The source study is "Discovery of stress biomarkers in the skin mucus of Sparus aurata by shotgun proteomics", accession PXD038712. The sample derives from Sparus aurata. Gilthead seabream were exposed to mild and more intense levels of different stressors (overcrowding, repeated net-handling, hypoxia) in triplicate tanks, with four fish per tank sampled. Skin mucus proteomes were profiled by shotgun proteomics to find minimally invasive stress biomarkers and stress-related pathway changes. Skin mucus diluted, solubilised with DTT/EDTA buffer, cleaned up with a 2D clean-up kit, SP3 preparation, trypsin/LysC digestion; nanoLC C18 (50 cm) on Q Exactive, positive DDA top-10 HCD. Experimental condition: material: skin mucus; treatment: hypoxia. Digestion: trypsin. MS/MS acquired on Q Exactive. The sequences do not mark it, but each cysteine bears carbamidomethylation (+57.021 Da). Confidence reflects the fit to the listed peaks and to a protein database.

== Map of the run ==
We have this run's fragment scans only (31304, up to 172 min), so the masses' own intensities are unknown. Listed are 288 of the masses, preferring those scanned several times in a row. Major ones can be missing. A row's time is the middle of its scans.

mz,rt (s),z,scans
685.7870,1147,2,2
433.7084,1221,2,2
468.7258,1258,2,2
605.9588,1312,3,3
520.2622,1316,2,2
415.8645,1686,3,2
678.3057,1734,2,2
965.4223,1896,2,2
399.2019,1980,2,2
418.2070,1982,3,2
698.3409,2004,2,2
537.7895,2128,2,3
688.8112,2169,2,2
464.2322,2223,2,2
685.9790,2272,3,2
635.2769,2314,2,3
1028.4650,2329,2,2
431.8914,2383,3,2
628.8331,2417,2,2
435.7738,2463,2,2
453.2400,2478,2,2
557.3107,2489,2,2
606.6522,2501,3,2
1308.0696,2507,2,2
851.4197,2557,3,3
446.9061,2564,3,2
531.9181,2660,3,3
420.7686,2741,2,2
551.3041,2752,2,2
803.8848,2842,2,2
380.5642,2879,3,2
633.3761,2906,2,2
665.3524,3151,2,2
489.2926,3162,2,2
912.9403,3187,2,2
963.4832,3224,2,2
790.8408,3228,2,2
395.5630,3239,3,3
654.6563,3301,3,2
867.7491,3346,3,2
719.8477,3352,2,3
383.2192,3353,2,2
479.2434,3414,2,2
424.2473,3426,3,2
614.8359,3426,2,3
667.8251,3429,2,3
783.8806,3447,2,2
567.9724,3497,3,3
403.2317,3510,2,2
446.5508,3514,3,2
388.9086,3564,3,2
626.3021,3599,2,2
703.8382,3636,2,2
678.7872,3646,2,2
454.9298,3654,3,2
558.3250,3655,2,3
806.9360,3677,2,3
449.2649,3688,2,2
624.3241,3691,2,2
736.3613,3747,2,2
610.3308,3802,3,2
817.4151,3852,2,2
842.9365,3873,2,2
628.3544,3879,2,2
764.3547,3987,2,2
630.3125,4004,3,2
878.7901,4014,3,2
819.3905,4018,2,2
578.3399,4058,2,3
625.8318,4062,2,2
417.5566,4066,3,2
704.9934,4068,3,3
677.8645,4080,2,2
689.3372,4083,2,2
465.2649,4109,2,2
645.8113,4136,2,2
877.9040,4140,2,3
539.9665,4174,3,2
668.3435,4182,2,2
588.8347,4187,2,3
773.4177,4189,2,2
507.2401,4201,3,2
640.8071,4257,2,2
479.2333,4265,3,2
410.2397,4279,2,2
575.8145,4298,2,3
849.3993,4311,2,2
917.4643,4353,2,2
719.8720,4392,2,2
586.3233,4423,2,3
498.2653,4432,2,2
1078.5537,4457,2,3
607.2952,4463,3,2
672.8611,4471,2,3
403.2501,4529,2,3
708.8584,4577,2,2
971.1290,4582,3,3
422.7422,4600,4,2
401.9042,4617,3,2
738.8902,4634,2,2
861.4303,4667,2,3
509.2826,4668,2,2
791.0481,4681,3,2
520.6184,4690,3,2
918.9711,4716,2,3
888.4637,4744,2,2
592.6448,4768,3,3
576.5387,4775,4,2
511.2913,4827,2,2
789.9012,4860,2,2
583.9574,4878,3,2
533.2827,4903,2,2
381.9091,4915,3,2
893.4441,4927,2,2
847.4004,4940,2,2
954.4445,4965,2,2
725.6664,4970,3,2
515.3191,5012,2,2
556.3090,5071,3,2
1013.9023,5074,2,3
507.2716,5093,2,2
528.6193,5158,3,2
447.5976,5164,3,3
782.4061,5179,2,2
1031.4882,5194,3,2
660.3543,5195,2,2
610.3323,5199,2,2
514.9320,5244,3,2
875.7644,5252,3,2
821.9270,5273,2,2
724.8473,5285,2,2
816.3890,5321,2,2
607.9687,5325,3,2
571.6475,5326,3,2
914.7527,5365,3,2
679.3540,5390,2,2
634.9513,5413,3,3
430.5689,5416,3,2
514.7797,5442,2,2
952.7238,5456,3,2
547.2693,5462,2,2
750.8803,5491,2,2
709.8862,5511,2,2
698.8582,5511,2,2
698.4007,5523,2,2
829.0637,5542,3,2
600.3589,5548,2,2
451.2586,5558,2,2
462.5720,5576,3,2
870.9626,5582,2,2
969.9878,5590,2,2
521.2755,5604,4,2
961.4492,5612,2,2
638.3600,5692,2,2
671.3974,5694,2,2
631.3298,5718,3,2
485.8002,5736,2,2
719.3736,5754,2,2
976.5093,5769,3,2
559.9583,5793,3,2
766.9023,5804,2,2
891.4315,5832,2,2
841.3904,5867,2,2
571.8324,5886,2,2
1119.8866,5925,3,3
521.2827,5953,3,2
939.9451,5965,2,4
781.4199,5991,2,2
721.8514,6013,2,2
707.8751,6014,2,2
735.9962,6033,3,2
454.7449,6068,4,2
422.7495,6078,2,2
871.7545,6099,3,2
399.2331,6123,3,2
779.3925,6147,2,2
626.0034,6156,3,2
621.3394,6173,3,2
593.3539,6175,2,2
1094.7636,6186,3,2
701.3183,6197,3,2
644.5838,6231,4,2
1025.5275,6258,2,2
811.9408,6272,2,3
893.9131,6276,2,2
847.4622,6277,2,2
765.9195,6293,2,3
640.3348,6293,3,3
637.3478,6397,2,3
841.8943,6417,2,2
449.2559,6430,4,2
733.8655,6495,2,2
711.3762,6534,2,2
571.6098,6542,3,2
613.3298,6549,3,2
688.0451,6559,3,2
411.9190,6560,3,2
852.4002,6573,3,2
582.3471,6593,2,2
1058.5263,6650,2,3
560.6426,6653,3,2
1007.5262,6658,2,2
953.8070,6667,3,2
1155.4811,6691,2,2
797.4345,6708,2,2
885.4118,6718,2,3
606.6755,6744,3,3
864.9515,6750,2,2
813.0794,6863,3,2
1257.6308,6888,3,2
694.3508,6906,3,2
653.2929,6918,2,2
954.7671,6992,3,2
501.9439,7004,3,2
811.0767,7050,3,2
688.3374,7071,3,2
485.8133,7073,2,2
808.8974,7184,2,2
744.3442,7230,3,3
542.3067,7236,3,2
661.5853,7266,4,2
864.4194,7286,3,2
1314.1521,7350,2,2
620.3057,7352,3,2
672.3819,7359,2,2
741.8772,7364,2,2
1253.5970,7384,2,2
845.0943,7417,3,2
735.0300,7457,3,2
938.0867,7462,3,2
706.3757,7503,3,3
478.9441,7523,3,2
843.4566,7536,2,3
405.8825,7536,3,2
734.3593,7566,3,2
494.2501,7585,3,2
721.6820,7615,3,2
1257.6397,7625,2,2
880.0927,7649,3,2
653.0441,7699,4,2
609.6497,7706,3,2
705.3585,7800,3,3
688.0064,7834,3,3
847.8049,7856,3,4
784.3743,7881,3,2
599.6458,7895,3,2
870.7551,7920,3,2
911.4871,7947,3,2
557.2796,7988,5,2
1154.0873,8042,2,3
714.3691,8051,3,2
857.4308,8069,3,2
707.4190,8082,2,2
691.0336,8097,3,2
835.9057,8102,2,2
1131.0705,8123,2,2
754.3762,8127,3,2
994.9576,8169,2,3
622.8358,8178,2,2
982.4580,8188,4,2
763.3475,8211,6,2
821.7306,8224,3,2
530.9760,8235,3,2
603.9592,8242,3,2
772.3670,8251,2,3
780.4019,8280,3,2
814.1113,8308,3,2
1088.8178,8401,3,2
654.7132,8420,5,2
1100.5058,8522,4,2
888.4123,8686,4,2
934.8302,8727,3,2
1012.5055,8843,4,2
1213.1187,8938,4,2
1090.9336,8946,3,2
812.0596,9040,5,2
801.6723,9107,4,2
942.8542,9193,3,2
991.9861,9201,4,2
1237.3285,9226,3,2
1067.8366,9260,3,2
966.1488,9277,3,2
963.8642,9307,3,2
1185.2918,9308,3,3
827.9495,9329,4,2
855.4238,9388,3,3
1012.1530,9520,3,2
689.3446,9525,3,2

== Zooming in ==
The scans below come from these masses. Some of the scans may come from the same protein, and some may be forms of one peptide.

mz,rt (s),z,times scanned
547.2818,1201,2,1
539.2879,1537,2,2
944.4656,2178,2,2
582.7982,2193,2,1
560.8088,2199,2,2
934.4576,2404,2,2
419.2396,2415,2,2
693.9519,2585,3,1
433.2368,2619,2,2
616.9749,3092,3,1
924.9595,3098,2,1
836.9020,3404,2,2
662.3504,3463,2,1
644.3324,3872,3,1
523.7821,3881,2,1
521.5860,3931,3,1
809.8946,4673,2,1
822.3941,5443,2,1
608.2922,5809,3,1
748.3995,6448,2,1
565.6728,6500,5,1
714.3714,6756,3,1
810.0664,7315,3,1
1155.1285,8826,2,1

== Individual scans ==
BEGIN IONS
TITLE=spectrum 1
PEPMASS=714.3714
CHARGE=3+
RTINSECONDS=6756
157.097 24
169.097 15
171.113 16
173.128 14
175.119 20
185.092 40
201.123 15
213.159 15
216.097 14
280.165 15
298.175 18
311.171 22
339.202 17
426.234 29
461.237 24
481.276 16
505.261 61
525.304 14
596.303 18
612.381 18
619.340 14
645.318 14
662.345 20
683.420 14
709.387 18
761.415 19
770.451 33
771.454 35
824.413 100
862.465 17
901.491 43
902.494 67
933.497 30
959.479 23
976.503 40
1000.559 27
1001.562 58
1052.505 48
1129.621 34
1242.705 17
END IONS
Peptide candidates: not identified

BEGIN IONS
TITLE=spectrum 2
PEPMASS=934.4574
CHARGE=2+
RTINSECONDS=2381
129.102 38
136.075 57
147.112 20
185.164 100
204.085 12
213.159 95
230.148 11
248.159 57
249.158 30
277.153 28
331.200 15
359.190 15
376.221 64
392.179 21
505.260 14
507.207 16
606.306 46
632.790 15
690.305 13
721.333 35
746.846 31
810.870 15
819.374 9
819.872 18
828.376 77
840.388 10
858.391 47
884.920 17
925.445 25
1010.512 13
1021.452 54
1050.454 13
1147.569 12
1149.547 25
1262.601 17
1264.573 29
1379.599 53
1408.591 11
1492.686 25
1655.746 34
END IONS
Peptide candidates:
* VIYLDDKYHDTQETK | 0.99
Annotated peaks:
* 129.102 = y1-H2O
* 136.075 = immonium Y
* 147.112 = y1
* 185.164 = a2
* 213.159 = b2
* 230.148 = y2-H2O
* 248.159 = y2
* 249.158 = int IY-CO
* 277.153 = int IY
* 359.190 = y3-H2O
* 376.221 = b3
* 392.179 = int YLD
* 505.260 = y4
* 507.207 = int YLDD
* 606.306 = y5
* 632.790 = y10^2+
* 690.305 = y11^2+
* 721.333 = y6
* 746.846 = y12^2+
* 810.870 = b13^2+
* 819.374 = y13-H2O^2+
* 819.872 = y13-H2O^2+ iso1
* 828.376 = y13^2+
* 858.391 = y7
* 884.920 = y14^2+
* 925.445 = precursor-H2O^2+
* 1010.512 = b8
* 1021.452 = y8
* 1147.569 = b9
* 1149.547 = y9
* 1262.601 = b10
* 1264.573 = y10
* 1379.599 = y11
* 1492.686 = y12
* 1655.746 = y13

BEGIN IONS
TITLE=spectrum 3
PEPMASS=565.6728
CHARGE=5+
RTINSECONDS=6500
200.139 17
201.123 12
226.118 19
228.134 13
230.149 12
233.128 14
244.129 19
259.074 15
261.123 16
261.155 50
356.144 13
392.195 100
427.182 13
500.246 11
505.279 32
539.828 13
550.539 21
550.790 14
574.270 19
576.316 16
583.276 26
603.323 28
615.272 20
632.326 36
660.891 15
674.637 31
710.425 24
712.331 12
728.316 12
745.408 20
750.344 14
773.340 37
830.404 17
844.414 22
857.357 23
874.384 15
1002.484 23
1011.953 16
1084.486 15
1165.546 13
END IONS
Peptide candidates:
* SADDRLDTKYPYVCHAELNAIMNK | 0.90
Annotated peaks:
* 200.139 = int LN-CO
* 228.134 = int LN
* 230.149 = int TK
* 233.128 = int YP-CO
* 244.129 = y2-NH3
* 261.123 = int YP
* 261.155 = y2
* 392.195 = y3
* 500.246 = int DDRL
* 505.279 = y4
* 574.270 = b10-H2O^2+
* 576.316 = y5
* 583.276 = b10^2+
* 674.637 = b17^3+
* 712.331 = b18^3+
* 728.316 = int PYVCHA
* 750.344 = b19^3+
* 773.340 = b7
* 830.404 = y14^2+
* 857.357 = b8-NH3
* 874.384 = b8
* 1002.484 = b9
* 1165.546 = b10

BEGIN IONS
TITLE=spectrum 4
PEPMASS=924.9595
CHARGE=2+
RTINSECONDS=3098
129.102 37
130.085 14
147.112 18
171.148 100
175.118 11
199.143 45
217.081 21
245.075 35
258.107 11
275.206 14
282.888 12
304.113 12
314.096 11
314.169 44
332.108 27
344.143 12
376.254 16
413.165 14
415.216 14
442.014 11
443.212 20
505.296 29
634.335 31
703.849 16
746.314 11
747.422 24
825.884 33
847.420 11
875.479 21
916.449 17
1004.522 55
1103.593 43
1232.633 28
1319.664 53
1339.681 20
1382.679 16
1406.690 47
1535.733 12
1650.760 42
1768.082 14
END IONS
Peptide candidates:
* VVDESSEVEQIEETKK | 0.99
Annotated peaks:
* 129.102 = y1-H2O
* 130.085 = y1-NH3
* 147.112 = y1
* 171.148 = a2
* 199.143 = b2
* 217.081 = int ES
* 245.075 = int DE
* 258.107 = int EQ
* 275.206 = y2
* 304.113 = int ESS
* 314.096 = int DES-H2O
* 314.169 = b3
* 332.108 = int DES
* 344.143 = int VDE
* 376.254 = y3
* 415.216 = a4
* 443.212 = b4
* 505.296 = y4
* 634.335 = y5
* 703.849 = y12^2+
* 746.314 = b7
* 747.422 = y6
* 825.884 = y14^2+
* 875.479 = y7
* 916.449 = precursor-NH3^2+
* 1004.522 = y8
* 1103.593 = y9
* 1232.633 = y10
* 1319.664 = y11
* 1406.690 = y12
* 1535.733 = y13
* 1650.760 = y14

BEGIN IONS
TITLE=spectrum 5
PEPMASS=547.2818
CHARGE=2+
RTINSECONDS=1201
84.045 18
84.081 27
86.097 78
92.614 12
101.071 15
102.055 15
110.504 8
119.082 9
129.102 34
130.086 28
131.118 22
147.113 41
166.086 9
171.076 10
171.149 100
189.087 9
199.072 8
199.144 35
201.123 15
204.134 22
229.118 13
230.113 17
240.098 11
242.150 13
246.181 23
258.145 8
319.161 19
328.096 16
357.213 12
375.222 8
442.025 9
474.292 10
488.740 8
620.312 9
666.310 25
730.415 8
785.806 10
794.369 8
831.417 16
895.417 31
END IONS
Peptide candidates:
* VVTQTM(+15.99)VN(+0.98)GK | 0.99
Annotated peaks:
* 84.045 = immonium Q-NH3
* 84.081 = immonium K-NH3
* 101.071 = immonium Q
* 129.102 = y1-H2O
* 130.086 = y1-NH3
* 147.113 = y1
* 171.149 = a2
* 199.144 = b2
* 201.123 = int VT
* 204.134 = y2
* 230.113 = int TQ
* 319.161 = y3
* 488.740 = y9-H2O^2+
* 666.310 = y6
* 794.369 = y7
* 831.417 = y8-CH4SO
* 895.417 = y8

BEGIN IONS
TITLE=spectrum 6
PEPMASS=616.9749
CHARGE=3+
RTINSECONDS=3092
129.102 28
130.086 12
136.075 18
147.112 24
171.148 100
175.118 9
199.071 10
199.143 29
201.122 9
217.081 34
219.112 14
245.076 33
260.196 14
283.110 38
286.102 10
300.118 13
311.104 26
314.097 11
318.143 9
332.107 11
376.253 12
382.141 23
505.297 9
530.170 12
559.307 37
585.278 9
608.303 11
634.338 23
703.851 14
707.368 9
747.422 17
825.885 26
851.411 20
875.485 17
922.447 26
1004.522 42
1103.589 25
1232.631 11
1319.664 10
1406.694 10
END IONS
Same neutral mass as scan 4, in a different charge state and at about the same time. Recurring here: that scan's y7, y8, y9, y10, y11, y12, y12^2+ and y14^2+.
Peptide candidates:
* VVDESSEVEQIEETKK | 0.99
Annotated peaks:
* 129.102 = y1-H2O
* 130.086 = y1-NH3
* 147.112 = y1
* 171.148 = a2
* 199.071 = int ES-H2O
* 199.143 = b2
* 217.081 = int ES
* 245.076 = int DE
* 314.097 = int DES-H2O
* 332.107 = int DES
* 376.253 = y3
* 505.297 = y4
* 608.303 = y10-NH3^2+
* 634.338 = y5
* 703.851 = y12^2+
* 747.422 = y6
* 825.885 = y14^2+
* 875.485 = y7
* 1004.522 = y8
* 1103.589 = y9
* 1232.631 = y10
* 1319.664 = y11
* 1406.694 = y12

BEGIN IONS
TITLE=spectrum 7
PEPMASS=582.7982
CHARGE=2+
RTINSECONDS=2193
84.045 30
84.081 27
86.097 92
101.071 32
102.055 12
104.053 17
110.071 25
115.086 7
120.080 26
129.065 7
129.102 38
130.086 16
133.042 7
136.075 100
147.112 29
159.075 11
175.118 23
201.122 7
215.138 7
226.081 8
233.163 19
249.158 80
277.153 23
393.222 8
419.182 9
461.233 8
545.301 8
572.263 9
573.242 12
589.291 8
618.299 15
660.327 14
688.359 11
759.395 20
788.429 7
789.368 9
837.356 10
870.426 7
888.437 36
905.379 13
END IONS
Peptide candidates:
* YLEAVQQADK | 0.99
Annotated peaks:
* 84.045 = immonium E-H2O
* 84.081 = immonium K-NH3
* 86.097 = immonium L/I
* 101.071 = immonium Q
* 102.055 = immonium E
* 129.102 = y1-H2O
* 130.086 = y1-NH3
* 136.075 = immonium Y
* 147.112 = y1
* 249.158 = a2
* 277.153 = b2
* 461.233 = y4
* 572.263 = y5-NH3
* 589.291 = y5
* 688.359 = y6
* 759.395 = y7
* 870.426 = y8-H2O
* 888.437 = y8

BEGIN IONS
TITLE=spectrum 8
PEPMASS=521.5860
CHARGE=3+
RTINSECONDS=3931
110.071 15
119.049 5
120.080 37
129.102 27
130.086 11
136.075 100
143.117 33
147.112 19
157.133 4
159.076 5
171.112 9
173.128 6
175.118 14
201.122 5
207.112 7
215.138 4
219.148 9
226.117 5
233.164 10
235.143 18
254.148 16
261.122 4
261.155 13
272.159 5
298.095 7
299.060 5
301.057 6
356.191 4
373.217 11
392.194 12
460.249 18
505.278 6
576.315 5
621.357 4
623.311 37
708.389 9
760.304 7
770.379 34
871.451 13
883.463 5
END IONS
Relative to scan 3, this peptide measures about 1261.59 Da lighter. Shared peaks include that scan's y2, y3, y4 and y5.
Peptide candidates:
* YVCHAELNAIMNK | 0.99
Annotated peaks:
* 110.071 = immonium H
* 129.102 = y1-H2O
* 130.086 = y1-NH3
* 136.075 = immonium Y
* 147.112 = y1
* 235.143 = a2
* 261.155 = y2
* 392.194 = y3
* 505.278 = y4
* 576.315 = y5
* 760.304 = b6

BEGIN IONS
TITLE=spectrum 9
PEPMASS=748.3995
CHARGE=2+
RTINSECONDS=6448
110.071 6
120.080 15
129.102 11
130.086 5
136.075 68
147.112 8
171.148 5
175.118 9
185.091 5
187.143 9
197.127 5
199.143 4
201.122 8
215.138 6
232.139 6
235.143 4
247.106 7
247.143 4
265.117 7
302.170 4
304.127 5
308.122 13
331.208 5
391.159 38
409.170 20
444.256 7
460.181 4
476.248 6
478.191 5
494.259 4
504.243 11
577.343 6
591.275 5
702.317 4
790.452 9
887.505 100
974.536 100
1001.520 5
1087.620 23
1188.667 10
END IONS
Peptide candidates:
* SGYTISPGGVFVVGR | 0.99
Annotated peaks:
* 120.080 = immonium F
* 136.075 = immonium Y
* 171.148 = int VV-CO
* 175.118 = y1
* 185.091 = int SP
* 187.143 = int TI-CO
* 197.127 = int TI-H2O
* 199.143 = int VV
* 201.122 = int IS
* 215.138 = int TI
* 232.139 = y2
* 247.106 = int YT-H2O
* 247.143 = int VF
* 265.117 = int YT
* 302.170 = int TIS
* 308.122 = b3
* 331.208 = y3
* 391.159 = b4-H2O
* 409.170 = b4
* 444.256 = y9^2+
* 504.243 = b5-H2O
* 577.343 = y5
* 591.275 = b6-H2O
* 790.452 = y8
* 887.505 = y9
* 974.536 = y10
* 1087.620 = y11
* 1188.667 = y12

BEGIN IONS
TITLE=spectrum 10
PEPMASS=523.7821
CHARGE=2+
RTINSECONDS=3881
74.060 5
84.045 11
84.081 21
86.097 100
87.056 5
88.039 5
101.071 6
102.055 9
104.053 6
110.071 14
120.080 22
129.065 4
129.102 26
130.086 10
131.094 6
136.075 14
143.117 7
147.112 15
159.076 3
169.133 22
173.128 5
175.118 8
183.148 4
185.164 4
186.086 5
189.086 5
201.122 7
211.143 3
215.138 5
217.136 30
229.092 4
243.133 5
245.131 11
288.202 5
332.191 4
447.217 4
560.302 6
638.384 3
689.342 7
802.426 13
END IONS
Peptide candidates:
* LMLEIDNAK | 0.65
* IMLEIDNAK | 0.30
Leucine and isoleucine cannot be told apart here.
Annotated peaks for the leading candidate:
* 84.045 = immonium E-H2O
* 84.081 = immonium K-NH3
* 86.097 = immonium L/I
* 87.056 = immonium N
* 88.039 = immonium D
* 102.055 = immonium E
* 104.053 = immonium M
* 129.102 = y1-H2O
* 130.086 = y1-NH3
* 147.112 = y1
* 186.086 = int NA
* 201.122 = y2-NH3
* 215.138 = int LE-CO
* 217.136 = a2
* 243.133 = int LE
* 245.131 = b2
* 332.191 = y3
* 447.217 = y4
* 560.302 = y5
* 689.342 = y6
* 802.426 = y7

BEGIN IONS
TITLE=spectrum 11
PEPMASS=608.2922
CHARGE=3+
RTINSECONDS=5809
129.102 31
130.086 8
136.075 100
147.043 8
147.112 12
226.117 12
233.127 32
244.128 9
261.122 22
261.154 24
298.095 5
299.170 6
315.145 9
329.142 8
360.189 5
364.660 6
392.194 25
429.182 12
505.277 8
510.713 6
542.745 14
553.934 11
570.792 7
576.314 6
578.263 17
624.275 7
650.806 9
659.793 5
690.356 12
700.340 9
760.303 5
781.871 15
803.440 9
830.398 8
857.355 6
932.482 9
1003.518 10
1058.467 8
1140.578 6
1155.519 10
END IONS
Relative to scan 8, this peptide measures about 260.12 Da heavier. The peaks in common include scan 8's y1, y2, y3, y4 and y5.
Peptide candidates:
* YPYVCHAELNAIMNK | 0.99
Annotated peaks:
* 129.102 = y1-H2O
* 130.086 = y1-NH3
* 136.075 = immonium Y
* 147.112 = y1
* 233.127 = a2
* 244.128 = y2-NH3
* 261.122 = b2
* 261.154 = y2
* 298.095 = int CH
* 299.170 = int LNA
* 360.189 = int PYV
* 392.194 = y3
* 505.277 = y4
* 510.713 = b8^2+
* 553.934 = y14^3+
* 570.792 = y10^2+
* 576.314 = y5
* 624.275 = b10^2+
* 650.806 = y11^2+
* 659.793 = b11^2+
* 690.356 = y6
* 700.340 = y12^2+
* 803.440 = y7
* 830.398 = y14^2+
* 932.482 = y8
* 1003.518 = y9
* 1140.578 = y10

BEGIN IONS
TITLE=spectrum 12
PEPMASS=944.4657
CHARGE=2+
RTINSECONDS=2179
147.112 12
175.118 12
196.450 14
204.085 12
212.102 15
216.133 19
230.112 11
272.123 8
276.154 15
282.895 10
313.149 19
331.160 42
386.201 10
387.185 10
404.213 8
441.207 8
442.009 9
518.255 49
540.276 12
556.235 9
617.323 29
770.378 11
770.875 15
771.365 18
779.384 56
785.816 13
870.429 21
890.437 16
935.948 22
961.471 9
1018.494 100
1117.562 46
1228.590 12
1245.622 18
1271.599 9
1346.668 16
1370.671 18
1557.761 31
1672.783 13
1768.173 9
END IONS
Peptide candidates:
* SKDPNTQVGACIVNQEK | 0.99
Annotated peaks:
* 147.112 = y1
* 212.102 = int PN
* 216.133 = b2
* 230.112 = int TQ
* 276.154 = y2
* 313.149 = b3-H2O
* 331.160 = b3
* 386.201 = y3-H2O
* 387.185 = y3-NH3
* 404.213 = y3
* 441.207 = int PNTQ
* 518.255 = y4
* 540.276 = int PNTQV
* 617.323 = y5
* 770.378 = y14-H2O^2+
* 770.875 = y14-NH3^2+
* 771.365 = b7
* 779.384 = y14^2+
* 870.429 = b8
* 890.437 = y7
* 935.948 = precursor-NH3^2+
* 961.471 = y8
* 1018.494 = y9
* 1117.562 = y10
* 1228.590 = y11-NH3
* 1245.622 = y11
* 1271.599 = b12
* 1346.668 = y12
* 1370.671 = b13
* 1557.761 = y14
* 1672.783 = y15

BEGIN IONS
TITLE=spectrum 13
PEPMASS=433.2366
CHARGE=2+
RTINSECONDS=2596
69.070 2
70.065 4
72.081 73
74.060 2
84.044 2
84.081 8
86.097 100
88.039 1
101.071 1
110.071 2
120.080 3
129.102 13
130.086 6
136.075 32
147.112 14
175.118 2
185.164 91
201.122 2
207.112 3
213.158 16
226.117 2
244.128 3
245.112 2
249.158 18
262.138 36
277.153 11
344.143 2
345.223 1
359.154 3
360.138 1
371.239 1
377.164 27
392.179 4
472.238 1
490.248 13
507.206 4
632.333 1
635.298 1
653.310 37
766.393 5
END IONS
Relative to scan 2, this peptide measures about 1002.44 Da lighter. Shared peaks include scan 2's b2 and y1. Shifted by that mass: scan 2's y10 to 262.138 (y2 here), y11 to 377.164 (y3 here), y12 to 490.248 (y4 here), y13 to 653.310 (y5 here).
Peptide candidates:
* VIYLDDK | 0.99
Annotated peaks:
* 72.081 = immonium V
* 84.081 = immonium K-NH3
* 86.097 = immonium L/I
* 88.039 = immonium D
* 129.102 = y1-H2O
* 130.086 = y1-NH3
* 136.075 = immonium Y
* 147.112 = y1
* 185.164 = a2
* 213.158 = b2
* 244.128 = y2-H2O
* 245.112 = y2-NH3
* 249.158 = int IY-CO
* 262.138 = y2
* 277.153 = int IY
* 344.143 = int LDD
* 359.154 = y3-H2O
* 360.138 = y3-NH3
* 377.164 = y3
* 392.179 = int YLD
* 472.238 = y4-H2O
* 490.248 = y4
* 507.206 = int YLDD
* 635.298 = y5-H2O
* 653.310 = y5
* 766.393 = y6

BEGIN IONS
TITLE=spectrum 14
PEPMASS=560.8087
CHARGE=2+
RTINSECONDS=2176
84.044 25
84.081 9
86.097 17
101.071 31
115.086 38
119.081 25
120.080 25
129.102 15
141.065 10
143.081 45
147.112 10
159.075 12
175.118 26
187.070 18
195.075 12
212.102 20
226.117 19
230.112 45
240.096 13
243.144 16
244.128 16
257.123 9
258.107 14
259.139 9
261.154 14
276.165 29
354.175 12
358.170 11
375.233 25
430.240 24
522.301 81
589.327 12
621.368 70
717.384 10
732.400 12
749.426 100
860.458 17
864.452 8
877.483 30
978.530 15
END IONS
Peptide candidates:
* AATQQVFVTR | 0.99
Annotated peaks:
* 84.044 = immonium Q-NH3
* 101.071 = immonium Q
* 115.086 = a2
* 120.080 = immonium F
* 143.081 = b2
* 175.118 = y1
* 212.102 = int TQ-H2O
* 226.117 = b3-H2O
* 230.112 = int TQ
* 244.128 = b3
* 257.123 = int QQ
* 259.139 = y2-NH3
* 276.165 = y2
* 354.175 = b4-H2O
* 358.170 = int TQQ
* 375.233 = y3
* 430.240 = y7-H2O^2+
* 522.301 = y4
* 621.368 = y5
* 732.400 = y6-NH3
* 749.426 = y6
* 860.458 = y7-NH3
* 877.483 = y7
* 978.530 = y8

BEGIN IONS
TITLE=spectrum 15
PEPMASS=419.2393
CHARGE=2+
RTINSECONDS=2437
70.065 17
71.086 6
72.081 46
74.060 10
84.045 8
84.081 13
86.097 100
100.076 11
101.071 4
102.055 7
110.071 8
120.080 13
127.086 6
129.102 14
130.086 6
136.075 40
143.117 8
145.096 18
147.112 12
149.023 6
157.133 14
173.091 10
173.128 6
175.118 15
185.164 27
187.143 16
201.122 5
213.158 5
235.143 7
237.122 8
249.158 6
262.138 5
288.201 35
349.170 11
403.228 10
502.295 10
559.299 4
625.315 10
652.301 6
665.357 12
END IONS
Peptide candidates:
* VIYLSDK | 0.98
Annotated peaks:
* 72.081 = immonium V
* 84.081 = immonium K-NH3
* 86.097 = immonium L/I
* 129.102 = y1-H2O
* 130.086 = y1-NH3
* 136.075 = immonium Y
* 147.112 = y1
* 173.128 = int LS-CO
* 185.164 = a2
* 201.122 = int LS
* 213.158 = b2
* 262.138 = y2
* 349.170 = y3
* 625.315 = y5

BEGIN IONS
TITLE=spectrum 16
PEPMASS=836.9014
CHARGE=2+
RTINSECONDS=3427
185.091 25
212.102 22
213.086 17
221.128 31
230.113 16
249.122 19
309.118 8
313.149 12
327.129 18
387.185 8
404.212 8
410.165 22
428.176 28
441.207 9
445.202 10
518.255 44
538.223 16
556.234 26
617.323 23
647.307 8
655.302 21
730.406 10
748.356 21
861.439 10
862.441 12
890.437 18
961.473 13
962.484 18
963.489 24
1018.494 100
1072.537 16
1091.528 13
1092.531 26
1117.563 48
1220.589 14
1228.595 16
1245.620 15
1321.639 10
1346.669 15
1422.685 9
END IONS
Compared with scan 12, this peptide measures about 215.13 Da lighter. Shared peaks include scan 12's y4, y5, y7, y8, y9, y10, y11 and y12. Moved by the same mass: scan 12's b7 to 556.234 (b5 here), b8 to 655.302 (b6 here).
Peptide candidates:
* DPNTQVGACIVNQEK | 0.99
Annotated peaks:
* 185.091 = a2
* 212.102 = int PN
* 213.086 = b2
* 230.113 = int TQ
* 309.118 = b3-H2O
* 313.149 = int PNT
* 327.129 = b3
* 387.185 = y3-NH3
* 404.212 = y3
* 410.165 = b4-H2O
* 428.176 = b4
* 441.207 = int PNTQ
* 518.255 = y4
* 538.223 = b5-H2O
* 556.234 = b5
* 617.323 = y5
* 655.302 = b6
* 730.406 = y6
* 890.437 = y7
* 961.473 = y8
* 1018.494 = y9
* 1117.563 = y10
* 1228.595 = y11-NH3
* 1245.620 = y11
* 1346.669 = y12

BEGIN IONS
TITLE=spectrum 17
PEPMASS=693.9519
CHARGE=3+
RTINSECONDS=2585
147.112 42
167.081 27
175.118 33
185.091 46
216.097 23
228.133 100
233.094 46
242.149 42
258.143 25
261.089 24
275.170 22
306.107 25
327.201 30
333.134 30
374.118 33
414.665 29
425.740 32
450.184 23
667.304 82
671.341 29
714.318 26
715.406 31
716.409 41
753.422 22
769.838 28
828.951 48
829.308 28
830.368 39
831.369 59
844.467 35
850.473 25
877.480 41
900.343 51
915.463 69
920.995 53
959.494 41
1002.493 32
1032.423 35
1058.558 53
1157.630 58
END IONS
Peptide candidates: no reliable match

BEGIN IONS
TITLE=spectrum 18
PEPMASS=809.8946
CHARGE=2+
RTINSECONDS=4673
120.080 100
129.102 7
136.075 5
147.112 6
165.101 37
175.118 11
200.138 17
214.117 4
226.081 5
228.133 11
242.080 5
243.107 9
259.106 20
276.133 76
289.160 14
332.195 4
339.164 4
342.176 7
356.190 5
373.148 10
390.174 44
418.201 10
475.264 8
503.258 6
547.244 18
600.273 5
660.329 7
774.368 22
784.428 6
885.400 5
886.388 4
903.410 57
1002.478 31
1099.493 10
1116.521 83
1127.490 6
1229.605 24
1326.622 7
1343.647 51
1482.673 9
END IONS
Peptide candidates:
* FQNINVENIEENR | 0.99
Annotated peaks:
* 120.080 = immonium F
* 175.118 = y1
* 200.138 = int NI-CO
* 214.117 = int NV
* 228.133 = int NI
* 243.107 = int QN
* 259.106 = b2-NH3
* 276.133 = b2
* 289.160 = y2
* 342.176 = int NIN
* 356.190 = int QNI
* 373.148 = b3-NH3
* 390.174 = b3
* 418.201 = y3
* 475.264 = a4
* 503.258 = b4
* 547.244 = y4
* 600.273 = b5-NH3
* 660.329 = y5
* 774.368 = y6
* 885.400 = y7-H2O
* 886.388 = y7-NH3
* 903.410 = y7
* 1002.478 = y8
* 1099.493 = y9-NH3
* 1116.521 = y9
* 1229.605 = y10
* 1326.622 = y11-NH3
* 1343.647 = y11

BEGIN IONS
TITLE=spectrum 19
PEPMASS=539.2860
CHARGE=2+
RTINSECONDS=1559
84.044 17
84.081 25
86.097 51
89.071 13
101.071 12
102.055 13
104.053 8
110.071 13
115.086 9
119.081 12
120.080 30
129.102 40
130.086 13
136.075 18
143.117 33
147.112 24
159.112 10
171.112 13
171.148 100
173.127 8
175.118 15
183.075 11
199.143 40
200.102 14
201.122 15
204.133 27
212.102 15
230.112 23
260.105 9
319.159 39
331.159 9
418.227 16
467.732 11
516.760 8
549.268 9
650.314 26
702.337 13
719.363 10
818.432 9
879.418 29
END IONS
Against scan 5, the neutral mass is about 15.99 Da lighter. Recurring here: scan 5's b2, y1, y2 and y3. Shifted by that mass: scan 5's y6 to 650.314, y8 to 879.418.
Peptide candidates:
* VVTQTMVN(+0.98)GK | 0.99
Annotated peaks:
* 84.044 = immonium Q-NH3
* 84.081 = immonium K-NH3
* 101.071 = immonium Q
* 104.053 = immonium M
* 129.102 = y1-H2O
* 130.086 = y1-NH3
* 147.112 = y1
* 171.148 = a2
* 173.127 = int VT-CO
* 199.143 = b2
* 201.122 = int VT
* 204.133 = y2
* 212.102 = int TQ-H2O
* 230.112 = int TQ
* 319.159 = y3
* 331.159 = int TQT
* 418.227 = y4
* 549.268 = y5
* 650.314 = y6
* 879.418 = y8

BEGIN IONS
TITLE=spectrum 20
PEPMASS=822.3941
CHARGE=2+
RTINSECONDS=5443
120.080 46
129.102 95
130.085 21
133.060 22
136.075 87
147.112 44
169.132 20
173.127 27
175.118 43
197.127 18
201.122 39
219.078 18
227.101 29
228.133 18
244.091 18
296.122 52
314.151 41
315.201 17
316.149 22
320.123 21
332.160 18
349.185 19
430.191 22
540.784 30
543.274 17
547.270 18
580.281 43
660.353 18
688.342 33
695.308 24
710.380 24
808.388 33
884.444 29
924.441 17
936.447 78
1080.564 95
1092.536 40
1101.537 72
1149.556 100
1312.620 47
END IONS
Peptide candidates:
* LSMYGGVQLDNQYR | 0.99
Annotated peaks:
* 136.075 = immonium Y
* 173.127 = a2
* 175.118 = y1
* 201.122 = b2
* 219.078 = int SM
* 228.133 = int VQ
* 314.151 = b3-H2O
* 332.160 = b3
* 580.281 = y4
* 695.308 = y5
* 808.388 = y6
* 936.447 = y7
* 1092.536 = y9
* 1149.556 = y10
* 1312.620 = y11

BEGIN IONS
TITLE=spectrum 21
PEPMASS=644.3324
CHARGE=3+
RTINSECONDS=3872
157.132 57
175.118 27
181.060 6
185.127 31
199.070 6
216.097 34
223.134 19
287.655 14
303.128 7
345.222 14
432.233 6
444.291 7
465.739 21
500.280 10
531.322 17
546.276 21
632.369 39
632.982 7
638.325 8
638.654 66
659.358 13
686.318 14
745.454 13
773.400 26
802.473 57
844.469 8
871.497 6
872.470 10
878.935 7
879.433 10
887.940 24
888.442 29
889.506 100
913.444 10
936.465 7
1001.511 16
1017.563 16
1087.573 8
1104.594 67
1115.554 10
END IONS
Peptide candidates:
* RFQNINVENIEENRR | 0.99
Annotated peaks:
* 175.118 = y1
* 223.134 = y3^2+
* 287.655 = y4^2+
* 432.233 = b3
* 465.739 = y7^2+
* 546.276 = b4
* 638.325 = precursor-H2O^3+
* 638.654 = precursor-NH3^3+
* 659.358 = b5
* 686.318 = y5-NH3
* 773.400 = b6
* 844.469 = a7
* 872.470 = b7
* 878.935 = b14^2+
* 879.433 = y14-NH3^2+
* 887.940 = y14^2+
* 888.442 = y14^2+ iso1
* 913.444 = y7-NH3
* 1001.511 = b8
* 1115.554 = b9
Likely also present: AISQSGLTSVGIR [z=2] - b2 185.127, y3 345.222, y4 444.291, y5 531.322, y6 632.369, y7 745.454, y8 802.473, y9 889.506, y10 1017.563, y11 1104.594

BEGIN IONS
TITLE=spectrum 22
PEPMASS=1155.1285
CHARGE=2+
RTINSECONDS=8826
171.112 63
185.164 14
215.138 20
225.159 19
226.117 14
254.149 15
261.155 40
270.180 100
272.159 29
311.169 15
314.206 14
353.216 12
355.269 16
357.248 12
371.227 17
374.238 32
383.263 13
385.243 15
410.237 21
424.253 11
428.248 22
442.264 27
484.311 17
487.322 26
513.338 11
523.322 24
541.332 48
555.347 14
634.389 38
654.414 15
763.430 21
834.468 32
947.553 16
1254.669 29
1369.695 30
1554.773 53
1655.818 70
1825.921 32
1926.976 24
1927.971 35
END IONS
Peptide candidates:
* VAVITGITGQDGSYLAEFLLNK | 0.99
Annotated peaks:
* 171.112 = b2
* 215.138 = int IT
* 254.149 = int ITG-H2O
* 261.155 = y2
* 270.180 = b3
* 272.159 = int ITG
* 314.206 = int VIT
* 355.269 = a4
* 371.227 = int VITG
* 374.238 = y3
* 383.263 = b4
* 385.243 = int AVIT
* 484.311 = b5
* 487.322 = y4
* 513.338 = a6
* 523.322 = b6-H2O
* 541.332 = b6
* 634.389 = y5
* 654.414 = b7
* 763.430 = y6
* 834.468 = y7
* 947.553 = y8
* 1254.669 = y11
* 1369.695 = y12
* 1554.773 = y14
* 1655.818 = y15
* 1825.921 = y17
* 1926.976 = y18
* 1927.971 = y18 iso1

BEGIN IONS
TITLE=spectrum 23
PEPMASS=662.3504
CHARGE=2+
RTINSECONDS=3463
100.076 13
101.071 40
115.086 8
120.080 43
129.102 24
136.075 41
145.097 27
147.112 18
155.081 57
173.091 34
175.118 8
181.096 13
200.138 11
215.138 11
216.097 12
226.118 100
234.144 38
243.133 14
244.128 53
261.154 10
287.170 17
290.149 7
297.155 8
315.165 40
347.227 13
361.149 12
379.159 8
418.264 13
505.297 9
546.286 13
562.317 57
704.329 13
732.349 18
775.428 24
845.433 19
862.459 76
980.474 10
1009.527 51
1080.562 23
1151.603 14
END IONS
Peptide candidates:
* ATAAFSNVGSAISK | 0.99
Annotated peaks:
* 120.080 = immonium F
* 129.102 = y1-H2O
* 145.097 = a2
* 147.112 = y1
* 155.081 = b2-H2O
* 173.091 = b2
* 216.097 = int GSA
* 226.118 = b3-H2O
* 234.144 = y2
* 244.128 = b3
* 287.170 = a4
* 290.149 = int AAF
* 297.155 = b4-H2O
* 315.165 = b4
* 347.227 = y3
* 418.264 = y4
* 505.297 = y5
* 562.317 = y6
* 775.428 = y8
* 845.433 = y9-NH3
* 862.459 = y9
* 1009.527 = y10
* 1080.562 = y11
* 1151.603 = y12

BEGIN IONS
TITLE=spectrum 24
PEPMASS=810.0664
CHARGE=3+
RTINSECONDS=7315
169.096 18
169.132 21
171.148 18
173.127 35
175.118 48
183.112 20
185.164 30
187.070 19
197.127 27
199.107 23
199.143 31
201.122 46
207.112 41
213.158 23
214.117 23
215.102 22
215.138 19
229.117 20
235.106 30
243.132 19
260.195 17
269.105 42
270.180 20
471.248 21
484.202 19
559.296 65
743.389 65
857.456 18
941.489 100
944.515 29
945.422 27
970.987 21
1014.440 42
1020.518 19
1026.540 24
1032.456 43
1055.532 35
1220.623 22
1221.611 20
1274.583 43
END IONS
Peptide candidates:
* MHPVFFGESIEVNPTPEQEIK | 0.90
Annotated peaks:
* 260.195 = y2
* 269.105 = b2
* 471.248 = y8^2+
* 484.202 = int PEQE
* 743.389 = y6
* 941.489 = y8
* 945.422 = b8
* 1014.440 = b9-H2O
* 1032.456 = b9
* 1055.532 = y9
* 1274.583 = b11

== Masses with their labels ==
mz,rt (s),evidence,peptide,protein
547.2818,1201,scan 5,VVTQTM(+15.99)VN(+0.98)GK,si:ch211-243g18.2
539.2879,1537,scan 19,VVTQTMVN(+0.98)GK,si:ch211-243g18.2
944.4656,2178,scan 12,SKDPNTQVGACIVNQEK,Deoxycytidylate deaminase (A0A671W2G8)
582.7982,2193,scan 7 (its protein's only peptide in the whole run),YLEAVQQADK,CTNNBL1 (rests on one peptide)
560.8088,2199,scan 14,AATQQVFVTR,aldob
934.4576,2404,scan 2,VIYLDDKYHDTQETK,Deoxycytidylate deaminase (A0A671W2G8)
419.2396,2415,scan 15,VIYLSDK,a variant or close relative of Deoxycytidylate deaminase (A0A671W2G8)
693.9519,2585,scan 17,not assigned,-
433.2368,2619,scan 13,VIYLDDK,Deoxycytidylate deaminase (A0A671W2G8)
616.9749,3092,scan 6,VVDESSEVEQIEETKK,si:ch211-243g18.2
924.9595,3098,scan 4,VVDESSEVEQIEETKK,si:ch211-243g18.2
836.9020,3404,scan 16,DPNTQVGACIVNQEK,Deoxycytidylate deaminase (A0A671W2G8)
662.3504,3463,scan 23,ATAAFSNVGSAISK,tpd52
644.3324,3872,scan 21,RFQNINVENIEENRR,aldob
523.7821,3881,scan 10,LMLEIDNAK (I or L uncertain),si:ch211-243g18.2
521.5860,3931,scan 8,YVCHAELNAIMNK,Deoxycytidylate deaminase (A0A671W2G8)
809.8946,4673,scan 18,FQNINVENIEENR,aldob
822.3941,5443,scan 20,LSMYGGVQLDNQYR,CA6
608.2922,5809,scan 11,YPYVCHAELNAIMNK,Deoxycytidylate deaminase (A0A671W2G8)
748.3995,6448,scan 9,SGYTISPGGVFVVGR,CA6
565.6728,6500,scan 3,SADDRLDTKYPYVCHAELNAIMNK,Deoxycytidylate deaminase (A0A671W2G8)
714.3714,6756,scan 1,not assigned,-
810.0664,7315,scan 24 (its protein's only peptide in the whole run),MHPVFFGESIEVNPTPEQEIK,RFLNA (rests on one peptide)
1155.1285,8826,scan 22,VAVITGITGQDGSYLAEFLLNK,GMDS

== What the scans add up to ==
- Scans 2, 3, 8, 11, 12, 13, 15 and 16: 8 peptides of Deoxycytidylate deaminase (LOC115581070, A0A671W2G8) or of its close relatives.
- Scans 4, 5, 6, 10 and 19: 3 peptides of Si:ch211-243g18.2 (si:ch211-243g18.2, A0A671XZM5). These scans cover residues 141-149 and 404-429 of its 429 residues.
- Scans 9 and 20: 2 peptides of Carbonic anhydrase 6 (CA6, A0A671TLP4). These scans cover residues 451-465 and 522-535 of its 537 residues.
- Scans 14, 18 and 21: 3 peptides of Fructose-bisphosphate aldolase B (aldob, P53447). These scans cover residues 43-57 and 322-331 of its 364 residues.